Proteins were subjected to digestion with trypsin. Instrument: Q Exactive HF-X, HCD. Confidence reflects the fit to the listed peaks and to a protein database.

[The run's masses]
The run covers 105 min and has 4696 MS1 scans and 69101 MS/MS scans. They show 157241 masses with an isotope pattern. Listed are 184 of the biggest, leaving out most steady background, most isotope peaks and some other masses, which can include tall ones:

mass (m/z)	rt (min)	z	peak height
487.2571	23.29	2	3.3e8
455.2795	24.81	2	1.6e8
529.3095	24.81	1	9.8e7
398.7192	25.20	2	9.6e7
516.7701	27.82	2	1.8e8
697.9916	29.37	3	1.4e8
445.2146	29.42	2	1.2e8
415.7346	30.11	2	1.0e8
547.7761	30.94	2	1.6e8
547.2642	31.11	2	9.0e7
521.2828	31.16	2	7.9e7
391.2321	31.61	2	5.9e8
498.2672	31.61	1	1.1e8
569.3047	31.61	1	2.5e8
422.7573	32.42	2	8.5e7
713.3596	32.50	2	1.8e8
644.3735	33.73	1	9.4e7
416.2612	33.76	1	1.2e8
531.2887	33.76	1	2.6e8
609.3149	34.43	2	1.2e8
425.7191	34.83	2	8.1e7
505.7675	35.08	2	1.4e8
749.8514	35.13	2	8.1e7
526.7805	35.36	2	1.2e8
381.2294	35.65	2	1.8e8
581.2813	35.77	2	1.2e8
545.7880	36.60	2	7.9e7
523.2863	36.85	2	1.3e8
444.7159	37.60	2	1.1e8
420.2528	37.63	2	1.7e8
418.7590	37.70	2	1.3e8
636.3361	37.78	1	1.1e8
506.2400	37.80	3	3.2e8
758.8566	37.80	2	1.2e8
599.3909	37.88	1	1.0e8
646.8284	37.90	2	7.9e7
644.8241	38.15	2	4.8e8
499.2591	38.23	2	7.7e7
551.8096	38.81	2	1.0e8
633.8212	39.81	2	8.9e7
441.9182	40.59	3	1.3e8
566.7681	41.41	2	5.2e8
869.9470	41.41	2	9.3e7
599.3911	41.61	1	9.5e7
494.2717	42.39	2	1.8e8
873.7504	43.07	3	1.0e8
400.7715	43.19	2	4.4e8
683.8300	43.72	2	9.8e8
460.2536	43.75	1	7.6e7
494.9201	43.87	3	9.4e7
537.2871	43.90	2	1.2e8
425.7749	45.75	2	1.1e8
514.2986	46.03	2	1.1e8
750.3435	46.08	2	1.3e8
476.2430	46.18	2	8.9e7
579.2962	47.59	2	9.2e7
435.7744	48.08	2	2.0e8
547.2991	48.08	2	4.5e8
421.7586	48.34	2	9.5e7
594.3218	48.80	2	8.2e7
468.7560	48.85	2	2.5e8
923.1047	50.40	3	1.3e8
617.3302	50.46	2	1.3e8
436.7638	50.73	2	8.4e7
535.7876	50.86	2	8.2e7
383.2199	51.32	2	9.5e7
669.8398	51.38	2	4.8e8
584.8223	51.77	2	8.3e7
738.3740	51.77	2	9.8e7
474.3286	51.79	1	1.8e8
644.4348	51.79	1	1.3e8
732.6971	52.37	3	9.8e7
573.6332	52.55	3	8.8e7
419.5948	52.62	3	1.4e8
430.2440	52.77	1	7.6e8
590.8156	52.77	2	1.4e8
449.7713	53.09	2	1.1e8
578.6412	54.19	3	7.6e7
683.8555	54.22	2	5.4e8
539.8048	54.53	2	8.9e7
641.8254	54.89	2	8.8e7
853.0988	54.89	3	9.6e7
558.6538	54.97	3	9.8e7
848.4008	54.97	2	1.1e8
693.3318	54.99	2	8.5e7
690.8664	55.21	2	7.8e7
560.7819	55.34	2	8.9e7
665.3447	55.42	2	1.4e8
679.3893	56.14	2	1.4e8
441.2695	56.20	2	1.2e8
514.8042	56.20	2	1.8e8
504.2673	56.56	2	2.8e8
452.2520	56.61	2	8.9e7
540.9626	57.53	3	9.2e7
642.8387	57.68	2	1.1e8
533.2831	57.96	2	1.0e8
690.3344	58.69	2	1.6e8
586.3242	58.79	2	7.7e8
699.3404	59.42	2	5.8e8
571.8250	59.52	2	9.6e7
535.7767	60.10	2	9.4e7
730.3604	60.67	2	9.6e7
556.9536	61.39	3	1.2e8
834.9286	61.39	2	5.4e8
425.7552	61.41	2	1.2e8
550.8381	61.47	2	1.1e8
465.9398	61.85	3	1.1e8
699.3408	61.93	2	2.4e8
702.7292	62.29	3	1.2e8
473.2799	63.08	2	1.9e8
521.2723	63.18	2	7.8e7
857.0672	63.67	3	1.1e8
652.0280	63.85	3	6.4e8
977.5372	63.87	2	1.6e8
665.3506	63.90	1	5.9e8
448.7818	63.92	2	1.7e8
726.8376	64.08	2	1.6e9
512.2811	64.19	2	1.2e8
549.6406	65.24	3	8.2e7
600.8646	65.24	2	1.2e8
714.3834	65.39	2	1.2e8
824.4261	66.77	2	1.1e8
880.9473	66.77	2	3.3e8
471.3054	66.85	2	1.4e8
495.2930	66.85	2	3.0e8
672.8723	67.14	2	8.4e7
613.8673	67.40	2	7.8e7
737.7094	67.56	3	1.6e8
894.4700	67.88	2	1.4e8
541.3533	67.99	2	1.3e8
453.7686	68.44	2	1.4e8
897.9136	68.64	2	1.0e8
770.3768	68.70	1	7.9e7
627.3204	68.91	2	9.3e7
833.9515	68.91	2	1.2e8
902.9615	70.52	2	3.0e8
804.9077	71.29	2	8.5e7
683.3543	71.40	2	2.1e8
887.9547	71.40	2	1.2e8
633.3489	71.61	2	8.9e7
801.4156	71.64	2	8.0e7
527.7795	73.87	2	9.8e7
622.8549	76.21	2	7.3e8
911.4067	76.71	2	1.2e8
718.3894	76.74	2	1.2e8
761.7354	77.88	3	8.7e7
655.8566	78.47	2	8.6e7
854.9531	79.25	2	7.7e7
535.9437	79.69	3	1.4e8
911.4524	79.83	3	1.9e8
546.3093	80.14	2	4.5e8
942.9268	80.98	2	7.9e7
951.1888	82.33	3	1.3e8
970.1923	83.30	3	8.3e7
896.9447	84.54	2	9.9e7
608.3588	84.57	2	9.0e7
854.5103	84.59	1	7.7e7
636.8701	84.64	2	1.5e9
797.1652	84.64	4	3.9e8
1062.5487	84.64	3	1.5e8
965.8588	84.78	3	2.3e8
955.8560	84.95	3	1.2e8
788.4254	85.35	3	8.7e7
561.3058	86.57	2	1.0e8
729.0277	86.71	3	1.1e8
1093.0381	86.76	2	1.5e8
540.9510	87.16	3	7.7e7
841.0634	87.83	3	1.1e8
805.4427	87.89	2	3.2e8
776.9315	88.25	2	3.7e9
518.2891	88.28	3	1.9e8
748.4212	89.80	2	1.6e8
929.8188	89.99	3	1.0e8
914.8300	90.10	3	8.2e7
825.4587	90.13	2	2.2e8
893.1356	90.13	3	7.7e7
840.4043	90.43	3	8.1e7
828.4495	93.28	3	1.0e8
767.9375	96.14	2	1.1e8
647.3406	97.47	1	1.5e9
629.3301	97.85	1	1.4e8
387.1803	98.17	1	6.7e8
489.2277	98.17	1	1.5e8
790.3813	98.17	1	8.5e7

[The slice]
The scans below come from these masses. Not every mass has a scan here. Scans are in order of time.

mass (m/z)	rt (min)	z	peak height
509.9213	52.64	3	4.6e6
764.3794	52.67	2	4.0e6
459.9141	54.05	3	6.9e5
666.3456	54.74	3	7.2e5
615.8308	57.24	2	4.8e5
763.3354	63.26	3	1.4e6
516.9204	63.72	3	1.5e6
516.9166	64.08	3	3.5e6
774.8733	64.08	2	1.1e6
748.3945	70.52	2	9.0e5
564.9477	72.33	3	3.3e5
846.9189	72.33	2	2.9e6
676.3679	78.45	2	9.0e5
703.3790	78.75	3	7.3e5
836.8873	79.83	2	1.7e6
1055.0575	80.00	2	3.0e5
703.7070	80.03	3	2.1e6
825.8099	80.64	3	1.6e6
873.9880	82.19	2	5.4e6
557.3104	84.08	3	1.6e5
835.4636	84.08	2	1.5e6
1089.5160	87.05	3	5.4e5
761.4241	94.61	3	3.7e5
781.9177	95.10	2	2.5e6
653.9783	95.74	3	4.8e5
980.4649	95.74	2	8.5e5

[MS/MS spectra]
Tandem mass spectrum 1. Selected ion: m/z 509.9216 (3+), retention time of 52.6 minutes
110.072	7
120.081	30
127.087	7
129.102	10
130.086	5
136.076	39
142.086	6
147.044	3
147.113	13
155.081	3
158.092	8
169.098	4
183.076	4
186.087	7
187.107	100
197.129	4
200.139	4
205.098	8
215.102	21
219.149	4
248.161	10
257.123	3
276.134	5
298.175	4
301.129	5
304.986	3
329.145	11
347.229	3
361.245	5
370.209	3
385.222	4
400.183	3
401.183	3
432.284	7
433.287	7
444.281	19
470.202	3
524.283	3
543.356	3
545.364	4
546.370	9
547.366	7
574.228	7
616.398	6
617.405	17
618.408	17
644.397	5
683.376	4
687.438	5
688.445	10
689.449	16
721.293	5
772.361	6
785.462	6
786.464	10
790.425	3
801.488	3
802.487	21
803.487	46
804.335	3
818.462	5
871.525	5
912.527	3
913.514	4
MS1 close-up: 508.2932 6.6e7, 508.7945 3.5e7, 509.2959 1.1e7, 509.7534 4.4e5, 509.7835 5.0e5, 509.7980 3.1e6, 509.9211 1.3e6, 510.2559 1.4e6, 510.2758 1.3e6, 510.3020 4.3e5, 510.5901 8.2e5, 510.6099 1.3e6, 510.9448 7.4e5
Top candidate: HYTGDFTYVPVTK
How sure: 0.99
Peaks accounted for:
ion	m/z
H immonium	110.072
F immonium	120.081
y1-H2O	129.102
y1-NH3	130.086
Y immonium	136.076
y1	147.113
y2	248.161
internal PVT	298.175
b2	301.129
y3	347.229
y4	444.281
y5	543.356
b5	574.228
b6	721.293
y7-NH3	790.425
b7-H2O	804.335

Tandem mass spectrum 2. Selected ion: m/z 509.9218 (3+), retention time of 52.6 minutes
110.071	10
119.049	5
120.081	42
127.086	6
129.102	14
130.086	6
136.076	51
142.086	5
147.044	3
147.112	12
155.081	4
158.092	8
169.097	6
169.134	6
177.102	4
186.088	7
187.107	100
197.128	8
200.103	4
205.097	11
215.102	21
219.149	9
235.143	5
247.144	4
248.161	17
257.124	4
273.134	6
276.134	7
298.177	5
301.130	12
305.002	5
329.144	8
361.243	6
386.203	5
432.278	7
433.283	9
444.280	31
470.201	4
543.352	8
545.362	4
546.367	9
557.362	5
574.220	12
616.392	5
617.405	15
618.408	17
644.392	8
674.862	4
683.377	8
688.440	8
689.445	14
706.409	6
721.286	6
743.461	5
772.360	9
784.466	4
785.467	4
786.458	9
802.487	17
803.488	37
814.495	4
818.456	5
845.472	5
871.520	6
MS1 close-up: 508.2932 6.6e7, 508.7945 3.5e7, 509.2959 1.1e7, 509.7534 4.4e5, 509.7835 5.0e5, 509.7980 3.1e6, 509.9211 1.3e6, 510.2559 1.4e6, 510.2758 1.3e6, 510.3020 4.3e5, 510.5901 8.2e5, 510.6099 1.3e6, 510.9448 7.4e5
The same precursor as scan 1 and at about the same time. The peaks in common include scan 1's b2, b5, b6, y1, y2, y4 and y5.
Top candidate: HYTGDFTYVPVTK
How sure: 0.99
Peaks accounted for:
ion	m/z
H immonium	110.071
F immonium	120.081
y1-H2O	129.102
y1-NH3	130.086
Y immonium	136.076
y1	147.112
y2	248.161
a2	273.134
internal PVT	298.177
b2	301.130
y4	444.280
y5	543.352
b5	574.220
y6	706.409
b6	721.286

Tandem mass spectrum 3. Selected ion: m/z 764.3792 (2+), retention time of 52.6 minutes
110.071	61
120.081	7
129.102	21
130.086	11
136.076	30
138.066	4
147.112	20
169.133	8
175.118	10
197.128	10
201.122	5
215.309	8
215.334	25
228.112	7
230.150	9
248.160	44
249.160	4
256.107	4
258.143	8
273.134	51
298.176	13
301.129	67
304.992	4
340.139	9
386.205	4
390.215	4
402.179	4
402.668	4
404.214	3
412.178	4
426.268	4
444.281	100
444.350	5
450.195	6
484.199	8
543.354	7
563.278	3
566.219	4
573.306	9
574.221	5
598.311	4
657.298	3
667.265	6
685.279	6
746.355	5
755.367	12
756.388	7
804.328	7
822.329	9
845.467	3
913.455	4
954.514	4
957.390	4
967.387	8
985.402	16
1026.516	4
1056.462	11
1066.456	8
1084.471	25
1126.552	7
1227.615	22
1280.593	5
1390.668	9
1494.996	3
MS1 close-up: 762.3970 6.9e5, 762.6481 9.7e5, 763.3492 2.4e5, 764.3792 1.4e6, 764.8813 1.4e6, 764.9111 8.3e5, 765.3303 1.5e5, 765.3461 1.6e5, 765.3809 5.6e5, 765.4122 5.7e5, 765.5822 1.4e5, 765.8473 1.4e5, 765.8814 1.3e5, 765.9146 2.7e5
Same neutral mass as scan 2, in a different charge state and at about the same time. Shared peaks include scan 2's b2, b5, y1, y2, y4 and y5.
Top candidate: HYTGDFTYVPVTK
How sure: 0.99
Peaks accounted for:
ion	m/z
H immonium	110.071
F immonium	120.081
y1-H2O	129.102
y1-NH3	130.086
Y immonium	136.076
y1	147.112
internal VP-CO	169.133
internal VP	197.128
internal VT	201.122
y2-H2O	230.150
y2	248.160
a2	273.134
internal PVT	298.176
b2	301.129
b3	402.179
b7-H2O(2+)	402.668
y4-H2O	426.268
y4	444.281
b8-H2O(2+)	484.199
y5	543.354
b5	574.221
p-H2O(2+)	755.367
b7-H2O	804.328
b7	822.329
y8	954.514
b8-H2O	967.387
b8	985.402
b9-H2O	1066.456
b9	1084.471
y11	1227.615
b11	1280.593
y12	1390.668

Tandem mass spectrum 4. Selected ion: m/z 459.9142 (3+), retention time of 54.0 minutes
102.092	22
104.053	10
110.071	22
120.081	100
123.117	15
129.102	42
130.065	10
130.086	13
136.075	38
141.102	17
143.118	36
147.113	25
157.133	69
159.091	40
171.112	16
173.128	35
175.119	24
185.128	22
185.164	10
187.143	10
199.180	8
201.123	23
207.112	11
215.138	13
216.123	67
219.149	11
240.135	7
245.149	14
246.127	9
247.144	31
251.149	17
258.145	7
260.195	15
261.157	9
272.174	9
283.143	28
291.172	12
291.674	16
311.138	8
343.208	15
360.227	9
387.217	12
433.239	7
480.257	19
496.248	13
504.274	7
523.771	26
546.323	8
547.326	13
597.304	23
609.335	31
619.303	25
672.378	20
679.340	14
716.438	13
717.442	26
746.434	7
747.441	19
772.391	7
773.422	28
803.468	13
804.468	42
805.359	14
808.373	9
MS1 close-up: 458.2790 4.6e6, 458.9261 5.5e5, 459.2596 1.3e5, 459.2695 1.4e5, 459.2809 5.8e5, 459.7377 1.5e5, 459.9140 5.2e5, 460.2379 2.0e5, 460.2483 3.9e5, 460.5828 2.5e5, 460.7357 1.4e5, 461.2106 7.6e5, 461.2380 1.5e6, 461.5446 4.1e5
Top candidate: ALFSWTSNKPAR
How sure: 0.99
Peaks accounted for:
ion	m/z
F immonium	120.081
a2	157.133
W immonium	159.091
y1	175.119
b2	185.128
y3	343.208
y7(2+)	387.217
y8(2+)	480.257
y9(2+)	523.771
y10(2+)	597.304
y6	672.378
y7	773.422

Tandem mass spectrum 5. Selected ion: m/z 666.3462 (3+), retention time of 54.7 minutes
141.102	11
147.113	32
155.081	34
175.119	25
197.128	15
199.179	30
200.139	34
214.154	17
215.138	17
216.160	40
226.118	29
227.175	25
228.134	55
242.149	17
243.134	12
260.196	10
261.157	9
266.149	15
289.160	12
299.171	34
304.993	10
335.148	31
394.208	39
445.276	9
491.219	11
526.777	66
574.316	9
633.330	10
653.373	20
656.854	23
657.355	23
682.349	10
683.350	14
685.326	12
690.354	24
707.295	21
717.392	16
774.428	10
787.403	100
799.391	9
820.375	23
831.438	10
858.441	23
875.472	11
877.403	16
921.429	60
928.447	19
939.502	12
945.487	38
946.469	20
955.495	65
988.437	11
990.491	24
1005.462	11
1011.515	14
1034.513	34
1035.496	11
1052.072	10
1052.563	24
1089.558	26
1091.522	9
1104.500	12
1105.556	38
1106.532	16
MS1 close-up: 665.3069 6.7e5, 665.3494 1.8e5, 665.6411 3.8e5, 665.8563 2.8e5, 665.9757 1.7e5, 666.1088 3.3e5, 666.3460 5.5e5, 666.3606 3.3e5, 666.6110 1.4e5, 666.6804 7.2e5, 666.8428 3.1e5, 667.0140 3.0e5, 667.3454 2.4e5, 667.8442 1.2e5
Top candidate: KVNDFLNNPPAPGSSGGGLR
How sure: 0.90
Peaks accounted for:
ion	m/z
y1	175.119
internal APG	226.118
internal GGL	228.134
internal PPA	266.149
y9(2+)	394.208
y12(2+)	526.777
y7	633.330
y8	690.354
b6	717.392
y9	787.403
b7	831.438
y10	858.441
b8-NH3	928.447
b8	945.487
y11	955.495

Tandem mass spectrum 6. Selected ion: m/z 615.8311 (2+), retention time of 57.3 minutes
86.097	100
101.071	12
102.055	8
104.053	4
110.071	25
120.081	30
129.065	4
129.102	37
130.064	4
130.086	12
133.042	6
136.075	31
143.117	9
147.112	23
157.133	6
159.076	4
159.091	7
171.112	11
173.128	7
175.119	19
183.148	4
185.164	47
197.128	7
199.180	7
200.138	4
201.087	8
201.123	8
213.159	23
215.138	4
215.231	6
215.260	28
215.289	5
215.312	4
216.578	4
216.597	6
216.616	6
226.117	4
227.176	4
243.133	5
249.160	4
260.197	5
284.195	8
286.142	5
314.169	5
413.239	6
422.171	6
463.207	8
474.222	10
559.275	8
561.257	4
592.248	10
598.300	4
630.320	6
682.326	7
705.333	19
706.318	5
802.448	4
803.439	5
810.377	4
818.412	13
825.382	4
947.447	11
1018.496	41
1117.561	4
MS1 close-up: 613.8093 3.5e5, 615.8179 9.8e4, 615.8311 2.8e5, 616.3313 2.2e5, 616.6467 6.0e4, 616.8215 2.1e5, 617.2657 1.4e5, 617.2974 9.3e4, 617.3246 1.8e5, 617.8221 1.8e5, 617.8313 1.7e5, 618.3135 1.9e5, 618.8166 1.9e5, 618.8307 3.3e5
Top candidate: not identified

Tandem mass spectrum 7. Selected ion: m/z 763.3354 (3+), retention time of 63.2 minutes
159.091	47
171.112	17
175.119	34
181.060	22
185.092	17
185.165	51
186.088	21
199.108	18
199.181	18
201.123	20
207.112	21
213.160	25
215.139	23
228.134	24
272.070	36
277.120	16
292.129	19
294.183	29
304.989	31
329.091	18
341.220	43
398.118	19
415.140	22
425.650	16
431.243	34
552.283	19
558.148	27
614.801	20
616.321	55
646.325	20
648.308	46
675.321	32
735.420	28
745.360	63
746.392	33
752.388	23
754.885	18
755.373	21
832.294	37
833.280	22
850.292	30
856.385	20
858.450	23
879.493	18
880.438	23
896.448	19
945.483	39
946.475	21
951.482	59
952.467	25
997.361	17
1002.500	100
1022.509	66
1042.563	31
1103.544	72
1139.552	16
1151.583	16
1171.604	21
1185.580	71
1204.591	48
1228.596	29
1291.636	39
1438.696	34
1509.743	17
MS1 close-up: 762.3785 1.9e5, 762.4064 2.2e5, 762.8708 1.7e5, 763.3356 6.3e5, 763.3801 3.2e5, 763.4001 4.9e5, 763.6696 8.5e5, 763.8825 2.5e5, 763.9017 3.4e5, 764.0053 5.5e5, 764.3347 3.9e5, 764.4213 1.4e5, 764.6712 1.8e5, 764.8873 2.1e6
Top candidate: QC(cam)GSC(cam)WAFSTTGSLEGQHFK
How sure: 0.99
Peaks accounted for:
ion	m/z
W immonium	159.091
internal GQ	186.088
internal SL	201.123
b2-NH3	272.070
y2	294.183
b3-NH3	329.091
b4-H2O	415.140
y3	431.243
y10(2+)	552.283
y5	616.321
y12(2+)	646.325
y6	745.360
y14(2+)	755.373
b7-H2O	832.294
b7-NH3	833.280
b7	850.292
y7	858.450
y8	945.483
b8	997.361
y9	1002.500
y10	1103.544
y11	1204.591
y12	1291.636
y13	1438.696
y14	1509.743

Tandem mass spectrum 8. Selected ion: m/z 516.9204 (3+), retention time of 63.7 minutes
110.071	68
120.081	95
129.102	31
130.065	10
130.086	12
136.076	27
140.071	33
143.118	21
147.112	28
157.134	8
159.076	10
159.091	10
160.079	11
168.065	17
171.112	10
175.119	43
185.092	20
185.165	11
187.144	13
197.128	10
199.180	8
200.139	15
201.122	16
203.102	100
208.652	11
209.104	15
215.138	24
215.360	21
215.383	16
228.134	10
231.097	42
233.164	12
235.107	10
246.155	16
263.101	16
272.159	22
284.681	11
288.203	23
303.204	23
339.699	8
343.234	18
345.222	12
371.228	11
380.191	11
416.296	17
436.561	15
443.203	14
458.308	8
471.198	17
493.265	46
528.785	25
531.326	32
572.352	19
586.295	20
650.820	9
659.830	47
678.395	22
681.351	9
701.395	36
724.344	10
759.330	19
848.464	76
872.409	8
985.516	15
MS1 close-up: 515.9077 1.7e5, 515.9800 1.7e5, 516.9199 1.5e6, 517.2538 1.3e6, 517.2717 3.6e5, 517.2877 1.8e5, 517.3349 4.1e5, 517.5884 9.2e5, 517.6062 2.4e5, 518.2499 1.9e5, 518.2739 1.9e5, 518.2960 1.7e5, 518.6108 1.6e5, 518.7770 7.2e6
Top candidate: TEFDAHFENLVAR
How sure: 0.99
Peaks accounted for:
ion	m/z
H immonium	110.071
F immonium	120.081
internal VA-CO	143.118
internal VA	171.112
y1	175.119
internal NL-CO	200.139
a2	203.102
internal AH	209.104
internal NL	228.134
b2	231.097
internal FD-CO	235.107
y2	246.155
internal FD	263.101
y3	345.222
y4	458.308
internal FDAH	471.198
y8(2+)	493.265
y9(2+)	528.785
y5	572.352
y10(2+)	586.295
y11-H2O(2+)	650.820
y11(2+)	659.830
y6	701.395
y12(2+)	724.344
y7	848.464
y8	985.516

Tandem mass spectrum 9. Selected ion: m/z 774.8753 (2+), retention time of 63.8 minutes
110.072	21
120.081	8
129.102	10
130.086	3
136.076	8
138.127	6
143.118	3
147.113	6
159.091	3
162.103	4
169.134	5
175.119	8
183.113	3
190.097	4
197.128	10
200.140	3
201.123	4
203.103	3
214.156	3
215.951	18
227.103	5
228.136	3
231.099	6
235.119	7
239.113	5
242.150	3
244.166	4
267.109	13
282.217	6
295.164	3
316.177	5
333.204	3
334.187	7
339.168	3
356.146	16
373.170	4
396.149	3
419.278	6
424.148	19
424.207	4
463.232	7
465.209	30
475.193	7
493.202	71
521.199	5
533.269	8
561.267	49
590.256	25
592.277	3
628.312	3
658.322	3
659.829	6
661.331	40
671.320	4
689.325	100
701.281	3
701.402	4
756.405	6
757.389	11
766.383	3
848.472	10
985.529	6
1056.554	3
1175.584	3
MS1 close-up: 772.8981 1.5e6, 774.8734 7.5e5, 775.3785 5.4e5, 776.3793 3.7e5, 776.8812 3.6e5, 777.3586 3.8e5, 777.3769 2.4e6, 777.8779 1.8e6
The same neutral mass as scan 8, in a different charge state and at about the same time. Recurring here: scan 8's b2, y1, y6, y7, y8 and y11(2+).
Top candidate: TEFDAHFENLVAR
How sure: 0.99
Peaks accounted for:
ion	m/z
H immonium	110.072
F immonium	120.081
y1	175.119
a2	203.103
b2	231.099
b4	493.202
y11(2+)	659.829
b6	701.281
y6	701.402
y7	848.472
y8	985.529
y9	1056.554

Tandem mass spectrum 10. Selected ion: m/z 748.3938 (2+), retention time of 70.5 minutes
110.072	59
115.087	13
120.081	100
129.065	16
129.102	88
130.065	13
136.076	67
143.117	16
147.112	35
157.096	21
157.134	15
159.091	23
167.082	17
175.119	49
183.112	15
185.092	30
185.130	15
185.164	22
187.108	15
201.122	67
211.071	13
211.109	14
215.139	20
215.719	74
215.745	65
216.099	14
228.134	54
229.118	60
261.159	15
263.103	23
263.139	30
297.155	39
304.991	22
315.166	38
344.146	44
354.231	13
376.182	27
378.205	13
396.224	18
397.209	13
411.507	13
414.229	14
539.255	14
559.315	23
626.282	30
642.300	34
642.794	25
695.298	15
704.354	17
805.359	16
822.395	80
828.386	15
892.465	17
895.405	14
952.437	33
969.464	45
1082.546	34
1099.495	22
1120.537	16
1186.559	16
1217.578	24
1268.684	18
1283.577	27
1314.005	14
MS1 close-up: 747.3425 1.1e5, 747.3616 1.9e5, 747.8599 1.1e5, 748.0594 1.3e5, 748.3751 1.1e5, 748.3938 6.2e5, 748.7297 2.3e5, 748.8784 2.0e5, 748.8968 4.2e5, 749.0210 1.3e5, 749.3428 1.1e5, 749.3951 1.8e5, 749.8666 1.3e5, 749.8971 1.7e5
Top candidate: LNSVIFPVSYNDK
How sure: 0.99
Peaks accounted for:
ion	m/z
F immonium	120.081
y1-H2O	129.102
Y immonium	136.076
y1	147.112
b2-NH3	211.109
b2	228.134
b3-H2O	297.155
b3	315.166
y3	376.182
b4-H2O	396.224
b4-NH3	397.209
b4	414.229
y5	626.282
y7	822.395
y8-NH3	952.437
y8	969.464
y9	1082.546

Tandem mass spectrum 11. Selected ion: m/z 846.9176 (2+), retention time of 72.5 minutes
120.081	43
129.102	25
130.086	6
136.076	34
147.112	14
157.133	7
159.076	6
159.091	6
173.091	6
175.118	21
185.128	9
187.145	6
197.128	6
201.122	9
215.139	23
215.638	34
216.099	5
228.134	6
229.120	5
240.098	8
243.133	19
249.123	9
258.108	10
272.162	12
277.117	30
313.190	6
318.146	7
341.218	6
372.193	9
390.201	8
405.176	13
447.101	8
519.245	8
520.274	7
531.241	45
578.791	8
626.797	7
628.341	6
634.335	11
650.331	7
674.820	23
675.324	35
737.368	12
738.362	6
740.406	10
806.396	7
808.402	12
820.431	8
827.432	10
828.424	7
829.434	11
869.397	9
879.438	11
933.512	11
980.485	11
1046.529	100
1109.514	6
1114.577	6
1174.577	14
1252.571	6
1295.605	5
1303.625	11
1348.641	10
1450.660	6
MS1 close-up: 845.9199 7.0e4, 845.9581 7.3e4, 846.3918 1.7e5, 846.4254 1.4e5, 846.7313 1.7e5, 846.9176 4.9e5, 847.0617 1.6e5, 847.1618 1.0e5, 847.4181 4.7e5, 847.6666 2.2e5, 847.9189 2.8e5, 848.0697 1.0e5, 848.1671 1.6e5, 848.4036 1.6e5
Top candidate: EIFEQPESVINTMR
How sure: 0.99
Peaks accounted for:
ion	m/z
F immonium	120.081
y1	175.118
a2	215.139
b2	243.133
b3-H2O	372.193
b3	390.201
internal FEQ	405.176
b4	519.245
y10-H2O(2+)	578.791
y5	634.335
y7	820.431
y9	1046.529
y10	1174.577
y11	1303.625

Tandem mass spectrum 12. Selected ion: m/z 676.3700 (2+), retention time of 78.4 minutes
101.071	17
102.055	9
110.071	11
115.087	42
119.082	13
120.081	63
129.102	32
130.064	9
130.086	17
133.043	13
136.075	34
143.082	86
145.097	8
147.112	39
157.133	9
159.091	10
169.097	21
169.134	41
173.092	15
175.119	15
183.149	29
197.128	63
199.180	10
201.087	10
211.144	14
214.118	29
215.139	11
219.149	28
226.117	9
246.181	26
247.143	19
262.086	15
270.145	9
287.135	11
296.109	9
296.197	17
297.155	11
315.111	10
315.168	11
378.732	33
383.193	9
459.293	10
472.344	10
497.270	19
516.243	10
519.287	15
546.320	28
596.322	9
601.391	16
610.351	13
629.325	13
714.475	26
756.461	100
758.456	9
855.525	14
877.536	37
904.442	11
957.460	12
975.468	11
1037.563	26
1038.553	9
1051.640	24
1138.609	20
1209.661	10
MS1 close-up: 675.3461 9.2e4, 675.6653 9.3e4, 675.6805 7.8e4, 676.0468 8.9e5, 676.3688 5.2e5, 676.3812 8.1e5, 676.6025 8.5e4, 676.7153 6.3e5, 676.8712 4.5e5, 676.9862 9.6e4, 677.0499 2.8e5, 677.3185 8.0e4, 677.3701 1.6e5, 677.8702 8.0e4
Top candidate: AAATC(cam)YIELIVK
How sure: 0.99
Peaks accounted for:
ion	m/z
E immonium	102.055
a2	115.087
y1-H2O	129.102
y1-NH3	130.086
C(cam) immonium	133.043
Y immonium	136.075
b2	143.082
y1	147.112
b3	214.118
y2	246.181
b4-H2O	297.155
b4	315.168
y4	472.344
y8(2+)	519.287
y10-H2O(2+)	596.322
y5	601.391
y6	714.475
y7	877.536
b9-H2O	975.468
y8	1037.563
y9	1138.609
y10	1209.661
Probable second peptide in the scan: FVEGTIAEGAPVVPISAQLK/3 at m/z 676.05, with b2 247.143, y4 459.293, y5 546.320, y7 756.461, y8 855.525, b9 904.442

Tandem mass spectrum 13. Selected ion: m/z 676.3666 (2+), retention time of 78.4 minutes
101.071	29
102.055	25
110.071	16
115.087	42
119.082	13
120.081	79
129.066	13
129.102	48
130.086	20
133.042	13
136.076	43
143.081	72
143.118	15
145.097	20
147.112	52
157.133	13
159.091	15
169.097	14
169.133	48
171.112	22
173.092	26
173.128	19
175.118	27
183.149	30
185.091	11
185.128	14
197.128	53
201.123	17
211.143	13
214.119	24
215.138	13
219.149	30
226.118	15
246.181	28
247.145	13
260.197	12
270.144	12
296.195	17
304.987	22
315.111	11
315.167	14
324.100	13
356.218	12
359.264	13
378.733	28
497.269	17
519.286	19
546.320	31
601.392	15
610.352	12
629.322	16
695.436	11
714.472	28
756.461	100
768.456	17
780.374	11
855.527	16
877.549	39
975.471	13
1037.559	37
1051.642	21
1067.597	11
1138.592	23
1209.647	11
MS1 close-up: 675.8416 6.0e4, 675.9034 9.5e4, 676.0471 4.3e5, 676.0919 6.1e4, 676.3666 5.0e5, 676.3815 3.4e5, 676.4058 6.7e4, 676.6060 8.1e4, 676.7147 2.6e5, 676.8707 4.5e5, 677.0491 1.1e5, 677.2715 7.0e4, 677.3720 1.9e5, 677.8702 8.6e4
The same precursor as scan 12 and at about the same time. The peaks in common include that scan's y1, y2, y5, y6, y7, y8, y8(2+) and y10.
Top candidate: AAATC(cam)YIELIVK
How sure: 0.99
Peaks accounted for:
ion	m/z
E immonium	102.055
a2	115.087
y1-H2O	129.102
y1-NH3	130.086
C(cam) immonium	133.042
Y immonium	136.076
b2	143.081
y1	147.112
b3	214.119
y2	246.181
b4	315.167
internal IEL	356.218
y3	359.264
y8(2+)	519.286
y5	601.392
y6	714.472
y7	877.549
b9-H2O	975.471
y8	1037.559
y10	1209.647
Probable second peptide in the scan: FVEGTIAEGAPVVPISAQLK/3 at m/z 676.05, with b2 247.145, y2 260.197, y5 546.320, y7 756.461, y8 855.527, y10 1051.642

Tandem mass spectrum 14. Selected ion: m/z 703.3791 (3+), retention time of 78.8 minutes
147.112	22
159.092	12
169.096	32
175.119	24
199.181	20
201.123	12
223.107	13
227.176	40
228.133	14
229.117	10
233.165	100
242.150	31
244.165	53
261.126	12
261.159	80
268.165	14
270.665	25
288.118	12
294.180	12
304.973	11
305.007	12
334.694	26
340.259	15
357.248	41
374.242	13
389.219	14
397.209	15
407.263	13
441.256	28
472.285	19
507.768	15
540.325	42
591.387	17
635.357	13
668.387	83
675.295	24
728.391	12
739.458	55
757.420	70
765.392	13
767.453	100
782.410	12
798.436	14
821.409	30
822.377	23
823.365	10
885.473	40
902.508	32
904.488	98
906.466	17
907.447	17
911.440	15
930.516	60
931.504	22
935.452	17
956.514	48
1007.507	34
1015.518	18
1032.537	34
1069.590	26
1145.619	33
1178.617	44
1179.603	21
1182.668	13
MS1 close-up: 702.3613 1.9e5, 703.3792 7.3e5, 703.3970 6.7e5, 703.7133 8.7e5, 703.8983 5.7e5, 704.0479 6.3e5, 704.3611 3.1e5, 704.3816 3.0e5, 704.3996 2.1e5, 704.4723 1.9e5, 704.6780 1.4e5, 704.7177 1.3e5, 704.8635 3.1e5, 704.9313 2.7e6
Top candidate: RGNIVQVYPAVEYDFIPK
How sure: 0.99
Peaks accounted for:
ion	m/z
y1	147.112
y2	244.165
internal PAV	268.165
b5(2+)	270.665
b6(2+)	334.694
y3	357.248
internal PAVE	397.209
b4	441.256
b5	540.325
b6	668.387
internal PAVEYD	675.295
a7	739.458
y6-NH3	765.392
b7	767.453
y6	782.410
y7	911.440
b8	930.516
y10	1178.617

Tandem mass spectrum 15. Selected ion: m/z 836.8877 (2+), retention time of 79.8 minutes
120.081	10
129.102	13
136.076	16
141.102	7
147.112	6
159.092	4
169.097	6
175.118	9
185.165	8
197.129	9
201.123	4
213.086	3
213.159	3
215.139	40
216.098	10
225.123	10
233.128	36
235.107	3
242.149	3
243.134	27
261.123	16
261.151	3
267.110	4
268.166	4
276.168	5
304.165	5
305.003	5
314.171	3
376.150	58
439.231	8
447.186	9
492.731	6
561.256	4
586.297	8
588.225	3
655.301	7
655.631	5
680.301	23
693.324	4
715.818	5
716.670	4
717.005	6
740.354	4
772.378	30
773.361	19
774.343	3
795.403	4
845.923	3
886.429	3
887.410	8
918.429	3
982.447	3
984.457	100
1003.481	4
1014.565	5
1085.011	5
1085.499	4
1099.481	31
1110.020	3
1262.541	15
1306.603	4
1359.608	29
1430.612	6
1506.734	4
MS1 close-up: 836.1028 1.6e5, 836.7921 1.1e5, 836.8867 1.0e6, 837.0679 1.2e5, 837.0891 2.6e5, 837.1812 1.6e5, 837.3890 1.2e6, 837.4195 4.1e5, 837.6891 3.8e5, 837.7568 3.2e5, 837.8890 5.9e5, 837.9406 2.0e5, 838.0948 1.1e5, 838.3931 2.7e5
Top candidate: ELAPYDPDWFYTR
How sure: 0.99
Peaks accounted for:
ion	m/z
F immonium	120.081
Y immonium	136.076
internal AP-CO	141.102
W immonium	159.092
internal AP	169.097
y1	175.118
internal DP	213.086
a2	215.139
b2-H2O	225.123
internal PY-CO	233.128
b2	243.134
internal PY	261.123
y2	276.168
b3	314.171
internal PYD	376.150
y3	439.231
internal APYD	447.186
y7(2+)	492.731
y4	586.297
internal PYDPD	588.225
y10(2+)	680.301
y11(2+)	715.818
y5	772.378
y6	887.410
y7	984.457
y8	1099.481
y9	1262.541
y10	1359.608

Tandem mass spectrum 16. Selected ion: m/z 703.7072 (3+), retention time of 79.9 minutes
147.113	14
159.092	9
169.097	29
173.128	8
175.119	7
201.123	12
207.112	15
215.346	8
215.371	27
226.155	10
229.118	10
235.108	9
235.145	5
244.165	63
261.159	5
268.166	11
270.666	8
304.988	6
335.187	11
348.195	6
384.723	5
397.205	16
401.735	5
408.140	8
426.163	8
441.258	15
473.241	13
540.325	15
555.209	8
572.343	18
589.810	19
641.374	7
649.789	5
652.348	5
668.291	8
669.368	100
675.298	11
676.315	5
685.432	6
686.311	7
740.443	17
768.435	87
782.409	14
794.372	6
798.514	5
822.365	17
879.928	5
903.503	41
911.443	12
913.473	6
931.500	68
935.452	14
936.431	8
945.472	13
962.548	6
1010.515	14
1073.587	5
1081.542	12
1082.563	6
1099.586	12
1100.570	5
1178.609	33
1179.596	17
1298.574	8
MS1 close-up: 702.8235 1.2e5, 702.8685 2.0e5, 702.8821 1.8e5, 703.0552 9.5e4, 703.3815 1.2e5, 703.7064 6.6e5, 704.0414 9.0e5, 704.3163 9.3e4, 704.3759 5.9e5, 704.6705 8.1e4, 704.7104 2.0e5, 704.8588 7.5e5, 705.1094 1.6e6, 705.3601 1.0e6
Relative to scan 14, this peptide measures about 0.98 Da heavier. Shared peaks include that scan's b4, b5, b5(2+), y1, y2, y6, y7 and y10. Shifted by that mass, divided by the ion's charge: that scan's b6 to 669.368, b6(2+) to 335.187, b7 to 768.435, b8 to 931.500.
Top candidate: RGNIVQ(deam)VYPAVEYDFIPK
How sure: 0.99
Peaks accounted for:
ion	m/z
y1	147.113
internal PA	169.097
internal VQ(deam)-CO	201.123
y2-H2O	226.155
internal VQ(deam)	229.118
y2	244.165
internal FI	261.159
internal PAV	268.166
b5(2+)	270.666
b6(2+)	335.187
b7(2+)	384.723
internal PAVE	397.205
internal EYD	408.140
internal YDF	426.163
b4	441.258
internal DFIP	473.241
b5	540.325
internal EYDF	555.209
y10(2+)	589.810
a6	641.374
b6-NH3	652.348
b6	669.368
internal PAVEYD	675.298
a7	740.443
b7	768.435
y6	782.409
a8	903.503
y7	911.443
b8	931.500
y8	1010.515
y9	1081.542
b10-NH3	1082.563
b10	1099.586
y10	1178.609

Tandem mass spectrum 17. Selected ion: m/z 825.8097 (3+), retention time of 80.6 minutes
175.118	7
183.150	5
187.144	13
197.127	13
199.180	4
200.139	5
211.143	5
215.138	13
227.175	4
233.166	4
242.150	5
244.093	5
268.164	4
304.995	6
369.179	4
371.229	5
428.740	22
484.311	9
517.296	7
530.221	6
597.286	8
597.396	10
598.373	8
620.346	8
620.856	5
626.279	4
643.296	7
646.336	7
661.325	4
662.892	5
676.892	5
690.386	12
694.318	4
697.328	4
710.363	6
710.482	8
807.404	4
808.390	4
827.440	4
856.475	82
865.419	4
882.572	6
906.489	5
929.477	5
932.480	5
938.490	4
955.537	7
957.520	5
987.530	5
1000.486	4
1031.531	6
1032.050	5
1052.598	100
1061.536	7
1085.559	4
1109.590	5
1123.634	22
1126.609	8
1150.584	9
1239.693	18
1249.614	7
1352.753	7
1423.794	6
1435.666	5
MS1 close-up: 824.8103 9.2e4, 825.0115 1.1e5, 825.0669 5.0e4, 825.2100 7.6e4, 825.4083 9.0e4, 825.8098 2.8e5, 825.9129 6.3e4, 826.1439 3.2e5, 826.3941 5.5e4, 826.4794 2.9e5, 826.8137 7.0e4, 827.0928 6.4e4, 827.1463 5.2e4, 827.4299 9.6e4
Top candidate: no confident match

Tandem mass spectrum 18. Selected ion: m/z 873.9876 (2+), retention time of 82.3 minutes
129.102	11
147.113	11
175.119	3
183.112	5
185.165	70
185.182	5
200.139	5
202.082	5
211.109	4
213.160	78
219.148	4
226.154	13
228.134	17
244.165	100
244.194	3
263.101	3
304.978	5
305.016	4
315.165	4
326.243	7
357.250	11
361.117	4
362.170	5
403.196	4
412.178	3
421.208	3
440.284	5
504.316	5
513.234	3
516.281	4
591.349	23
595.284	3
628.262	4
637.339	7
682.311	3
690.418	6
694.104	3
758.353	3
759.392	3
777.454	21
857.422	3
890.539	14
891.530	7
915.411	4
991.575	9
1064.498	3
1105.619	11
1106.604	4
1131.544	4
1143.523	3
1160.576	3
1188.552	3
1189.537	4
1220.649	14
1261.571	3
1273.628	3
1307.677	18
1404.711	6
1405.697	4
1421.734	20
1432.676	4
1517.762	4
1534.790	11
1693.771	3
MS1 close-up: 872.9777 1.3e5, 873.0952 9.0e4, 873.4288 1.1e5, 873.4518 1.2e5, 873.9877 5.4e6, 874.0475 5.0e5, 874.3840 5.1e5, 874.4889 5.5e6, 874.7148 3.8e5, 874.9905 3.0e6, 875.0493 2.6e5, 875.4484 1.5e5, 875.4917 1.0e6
Top candidate: LVLNSDNTLSVSFIPK
How sure: 0.99
Peaks accounted for:
ion	m/z
y1-H2O	129.102
y1	147.113
a2	185.165
internal LN-CO	200.139
internal NS	202.082
b2	213.160
y2-H2O	226.154
internal LN	228.134
y2	244.165
internal LNS	315.165
b3	326.243
y3	357.250
internal SVSF	421.208
b4	440.284
y4	504.316
y5	591.349
y6	690.418
y14-NH3(2+)	759.392
y7	777.454
b8	857.422
y8	890.539
y9	991.575
y10	1105.619
y11	1220.649
y12	1307.677
y13-NH3	1404.711
y13	1421.734
y14-NH3	1517.762
y14	1534.790

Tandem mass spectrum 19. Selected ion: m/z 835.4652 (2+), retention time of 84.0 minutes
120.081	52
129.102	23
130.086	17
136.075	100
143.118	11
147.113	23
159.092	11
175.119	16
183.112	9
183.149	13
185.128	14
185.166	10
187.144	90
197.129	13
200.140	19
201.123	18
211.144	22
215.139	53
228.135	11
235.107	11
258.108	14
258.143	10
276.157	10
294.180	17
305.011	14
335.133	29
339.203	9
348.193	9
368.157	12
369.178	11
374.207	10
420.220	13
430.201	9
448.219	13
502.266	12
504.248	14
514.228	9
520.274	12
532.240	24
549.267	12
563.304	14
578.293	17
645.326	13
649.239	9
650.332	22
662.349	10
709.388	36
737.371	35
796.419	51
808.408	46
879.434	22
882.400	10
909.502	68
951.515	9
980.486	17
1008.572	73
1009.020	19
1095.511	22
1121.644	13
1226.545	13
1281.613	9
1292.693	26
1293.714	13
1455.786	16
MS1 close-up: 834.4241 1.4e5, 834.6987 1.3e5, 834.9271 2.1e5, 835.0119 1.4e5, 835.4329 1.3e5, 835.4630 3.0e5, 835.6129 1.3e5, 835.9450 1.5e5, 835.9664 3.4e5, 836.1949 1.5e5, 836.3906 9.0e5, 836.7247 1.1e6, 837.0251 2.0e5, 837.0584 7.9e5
Top candidate: TLYGNIVLSGGSTLFK
How sure: 0.99
Peaks accounted for:
ion	m/z
F immonium	120.081
y1-H2O	129.102
y1-NH3	130.086
Y immonium	136.075
y1	147.113
internal LS-H2O	183.112
a2	187.144
b2-H2O	197.129
internal NI-CO	200.140
internal LS	201.123
b2	215.139
internal NI	228.135
internal LSG	258.143
y2	294.180
internal YGN	335.133
internal LYGN	448.219
b5-NH3	532.240
b5	549.267
b6-NH3	645.326
b6	662.349
y7	709.388
y8	796.419
y9	909.502
y10	1008.572
y11	1121.644
y14	1455.786

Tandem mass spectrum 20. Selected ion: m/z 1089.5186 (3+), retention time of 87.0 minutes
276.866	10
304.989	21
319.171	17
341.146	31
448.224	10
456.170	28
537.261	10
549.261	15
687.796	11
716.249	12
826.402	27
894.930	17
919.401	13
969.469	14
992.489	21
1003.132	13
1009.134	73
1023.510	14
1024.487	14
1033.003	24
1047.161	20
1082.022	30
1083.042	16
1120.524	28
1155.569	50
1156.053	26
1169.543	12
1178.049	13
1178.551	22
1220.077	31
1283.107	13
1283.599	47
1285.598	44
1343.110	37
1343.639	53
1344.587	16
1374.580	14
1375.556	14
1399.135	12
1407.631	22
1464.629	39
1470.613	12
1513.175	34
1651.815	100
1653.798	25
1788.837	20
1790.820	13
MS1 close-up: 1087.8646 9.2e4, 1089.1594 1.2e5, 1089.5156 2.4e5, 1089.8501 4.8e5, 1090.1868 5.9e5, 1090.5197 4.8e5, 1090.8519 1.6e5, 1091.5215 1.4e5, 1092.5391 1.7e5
Top candidate: AGLPNEDMEFVQFHPTGIYGAGC(cam)LITEGSR
How sure: 0.99
Peaks accounted for:
ion	m/z
y3	319.171
y4	448.224
internal PNED	456.170
y5	549.261
internal PNEDME	716.249
y16(2+)	826.402
y17(2+)	894.930
y9	992.489
y19-H2O(2+)	1023.510
y20(2+)	1082.022
y11	1120.524
y21(2+)	1155.569
y22(2+)	1220.077
y12	1283.599
y23(2+)	1285.598
y24(2+)	1343.110
y25-NH3(2+)	1399.135
y25(2+)	1407.631
y26(2+)	1464.629
y27(2+)	1513.175
y16	1651.815
y17	1788.837

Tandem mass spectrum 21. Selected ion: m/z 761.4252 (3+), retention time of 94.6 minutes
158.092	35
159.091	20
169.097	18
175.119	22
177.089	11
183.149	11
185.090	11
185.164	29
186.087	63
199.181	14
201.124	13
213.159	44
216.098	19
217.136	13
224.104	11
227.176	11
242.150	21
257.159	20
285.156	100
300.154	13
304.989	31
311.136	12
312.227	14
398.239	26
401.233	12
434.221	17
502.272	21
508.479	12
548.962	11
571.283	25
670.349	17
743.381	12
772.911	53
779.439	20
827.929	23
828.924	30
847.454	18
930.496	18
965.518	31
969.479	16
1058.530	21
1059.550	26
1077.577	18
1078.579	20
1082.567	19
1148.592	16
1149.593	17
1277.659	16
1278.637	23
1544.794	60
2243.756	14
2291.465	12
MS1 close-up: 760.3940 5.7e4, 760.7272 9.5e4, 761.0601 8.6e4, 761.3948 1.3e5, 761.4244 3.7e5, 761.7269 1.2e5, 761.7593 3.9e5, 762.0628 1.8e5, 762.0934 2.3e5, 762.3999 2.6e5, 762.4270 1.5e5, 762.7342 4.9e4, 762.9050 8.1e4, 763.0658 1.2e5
Top candidate: NAVLVLQPAVEAFFLVHGTEK
How sure: 0.99
Peaks accounted for:
ion	m/z
a2	158.092
internal PA	169.097
internal VL-CO	185.164
b2	186.087
internal VL	213.159
internal LQ	242.150
a3	257.159
b3	285.156
internal AVE	300.154
internal VLV	312.227
b4	398.239
y4	434.221
y5	571.283
y6	670.349
y14(2+)	772.911
y15-H2O(2+)	827.929
y8	930.496
y9-H2O	1059.550
y9	1077.577
y9 13C	1078.579
y10	1148.592
y10 13C	1149.593
y11	1277.659
y14	1544.794

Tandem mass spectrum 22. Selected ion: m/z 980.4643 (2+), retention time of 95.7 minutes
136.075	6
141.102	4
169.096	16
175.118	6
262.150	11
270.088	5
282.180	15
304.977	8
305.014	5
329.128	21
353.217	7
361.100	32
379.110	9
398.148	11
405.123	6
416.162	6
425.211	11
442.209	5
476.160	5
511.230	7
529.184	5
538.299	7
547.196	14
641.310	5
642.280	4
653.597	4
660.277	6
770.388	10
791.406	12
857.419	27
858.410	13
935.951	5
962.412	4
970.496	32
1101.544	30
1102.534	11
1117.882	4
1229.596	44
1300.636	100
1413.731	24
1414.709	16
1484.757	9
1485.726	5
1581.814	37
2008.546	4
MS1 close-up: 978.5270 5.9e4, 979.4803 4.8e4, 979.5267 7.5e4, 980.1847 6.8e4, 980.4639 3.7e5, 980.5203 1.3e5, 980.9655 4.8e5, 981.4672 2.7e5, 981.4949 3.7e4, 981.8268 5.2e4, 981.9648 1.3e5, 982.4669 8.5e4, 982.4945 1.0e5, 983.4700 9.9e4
Top candidate: MSC(cam)PAIAQMLSTMLYSR
How sure: 0.99
Peaks accounted for:
ion	m/z
Y immonium	136.075
internal PA-CO	141.102
internal PA	169.096
y1	175.118
y2	262.150
internal PAI	282.180
internal C(cam)PA	329.128
internal PAIA	353.217
b3-H2O	361.100
b3	379.110
internal SC(cam)PA	416.162
y3	425.211
internal C(cam)PAI	442.209
b4	476.160
b5-H2O	529.184
y4	538.299
b5	547.196
b6-H2O	642.280
b6	660.277
y6	770.388
y14(2+)	791.406
y7	857.419
y8	970.496
y9	1101.544
y10	1229.596
y11	1300.636
y12	1413.731
y13	1484.757
y14	1581.814

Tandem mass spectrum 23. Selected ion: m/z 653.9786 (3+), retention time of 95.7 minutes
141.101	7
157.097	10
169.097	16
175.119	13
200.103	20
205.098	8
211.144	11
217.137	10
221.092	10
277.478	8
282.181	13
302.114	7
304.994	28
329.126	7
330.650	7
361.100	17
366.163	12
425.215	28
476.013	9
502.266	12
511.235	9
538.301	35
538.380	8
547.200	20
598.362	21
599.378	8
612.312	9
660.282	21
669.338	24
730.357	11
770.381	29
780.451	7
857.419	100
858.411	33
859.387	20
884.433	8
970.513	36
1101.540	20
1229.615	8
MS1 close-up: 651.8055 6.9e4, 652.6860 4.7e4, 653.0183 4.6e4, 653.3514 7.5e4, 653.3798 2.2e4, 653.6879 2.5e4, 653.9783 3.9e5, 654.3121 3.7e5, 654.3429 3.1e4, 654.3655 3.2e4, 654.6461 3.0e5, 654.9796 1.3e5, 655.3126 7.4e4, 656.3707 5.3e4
Same neutral mass as scan 22, at another charge and at about the same time. Recurring here: scan 22's y1, y3, y4, y6, y7, y8, y9 and y10.
Top candidate: MSC(cam)PAIAQMLSTMLYSR
How sure: 0.99
Peaks accounted for:
ion	m/z
internal PA-CO	141.101
internal PA	169.097
y1	175.119
internal AQ	200.103
internal PAI	282.181
internal C(cam)PA	329.126
b3-H2O	361.100
y3	425.215
y4	538.301
b5	547.200
b6	660.282
y5	669.338
y6	770.381
y7	857.419
b8	859.387
y8	970.513
y9	1101.540
y10	1229.615

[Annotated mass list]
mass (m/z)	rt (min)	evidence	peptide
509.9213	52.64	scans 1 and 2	HYTGDFTYVPVTK
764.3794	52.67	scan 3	HYTGDFTYVPVTK
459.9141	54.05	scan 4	ALFSWTSNKPAR
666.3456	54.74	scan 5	KVNDFLNNPPAPGSSGGGLR
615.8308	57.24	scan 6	no label
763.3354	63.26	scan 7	QC(cam)GSC(cam)WAFSTTGSLEGQHFK
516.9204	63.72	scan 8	TEFDAHFENLVAR
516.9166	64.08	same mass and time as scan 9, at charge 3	TEFDAHFENLVAR
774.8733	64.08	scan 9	TEFDAHFENLVAR
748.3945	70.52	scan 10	LNSVIFPVSYNDK
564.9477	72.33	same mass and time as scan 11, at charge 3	EIFEQPESVINTMR
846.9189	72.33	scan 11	EIFEQPESVINTMR
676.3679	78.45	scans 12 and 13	AAATC(cam)YIELIVK
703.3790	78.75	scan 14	RGNIVQVYPAVEYDFIPK
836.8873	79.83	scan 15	ELAPYDPDWFYTR
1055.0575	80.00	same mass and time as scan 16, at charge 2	RGNIVQ(deam)VYPAVEYDFIPK
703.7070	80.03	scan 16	RGNIVQ(deam)VYPAVEYDFIPK
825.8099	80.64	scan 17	no label
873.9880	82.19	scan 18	LVLNSDNTLSVSFIPK
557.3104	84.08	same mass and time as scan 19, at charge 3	TLYGNIVLSGGSTLFK
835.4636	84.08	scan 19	TLYGNIVLSGGSTLFK
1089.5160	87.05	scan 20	AGLPNEDMEFVQFHPTGIYGAGC(cam)LITEGSR
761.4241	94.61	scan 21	NAVLVLQPAVEAFFLVHGTEK
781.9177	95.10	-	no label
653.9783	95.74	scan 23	MSC(cam)PAIAQMLSTMLYSR
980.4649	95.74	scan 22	MSC(cam)PAIAQMLSTMLYSR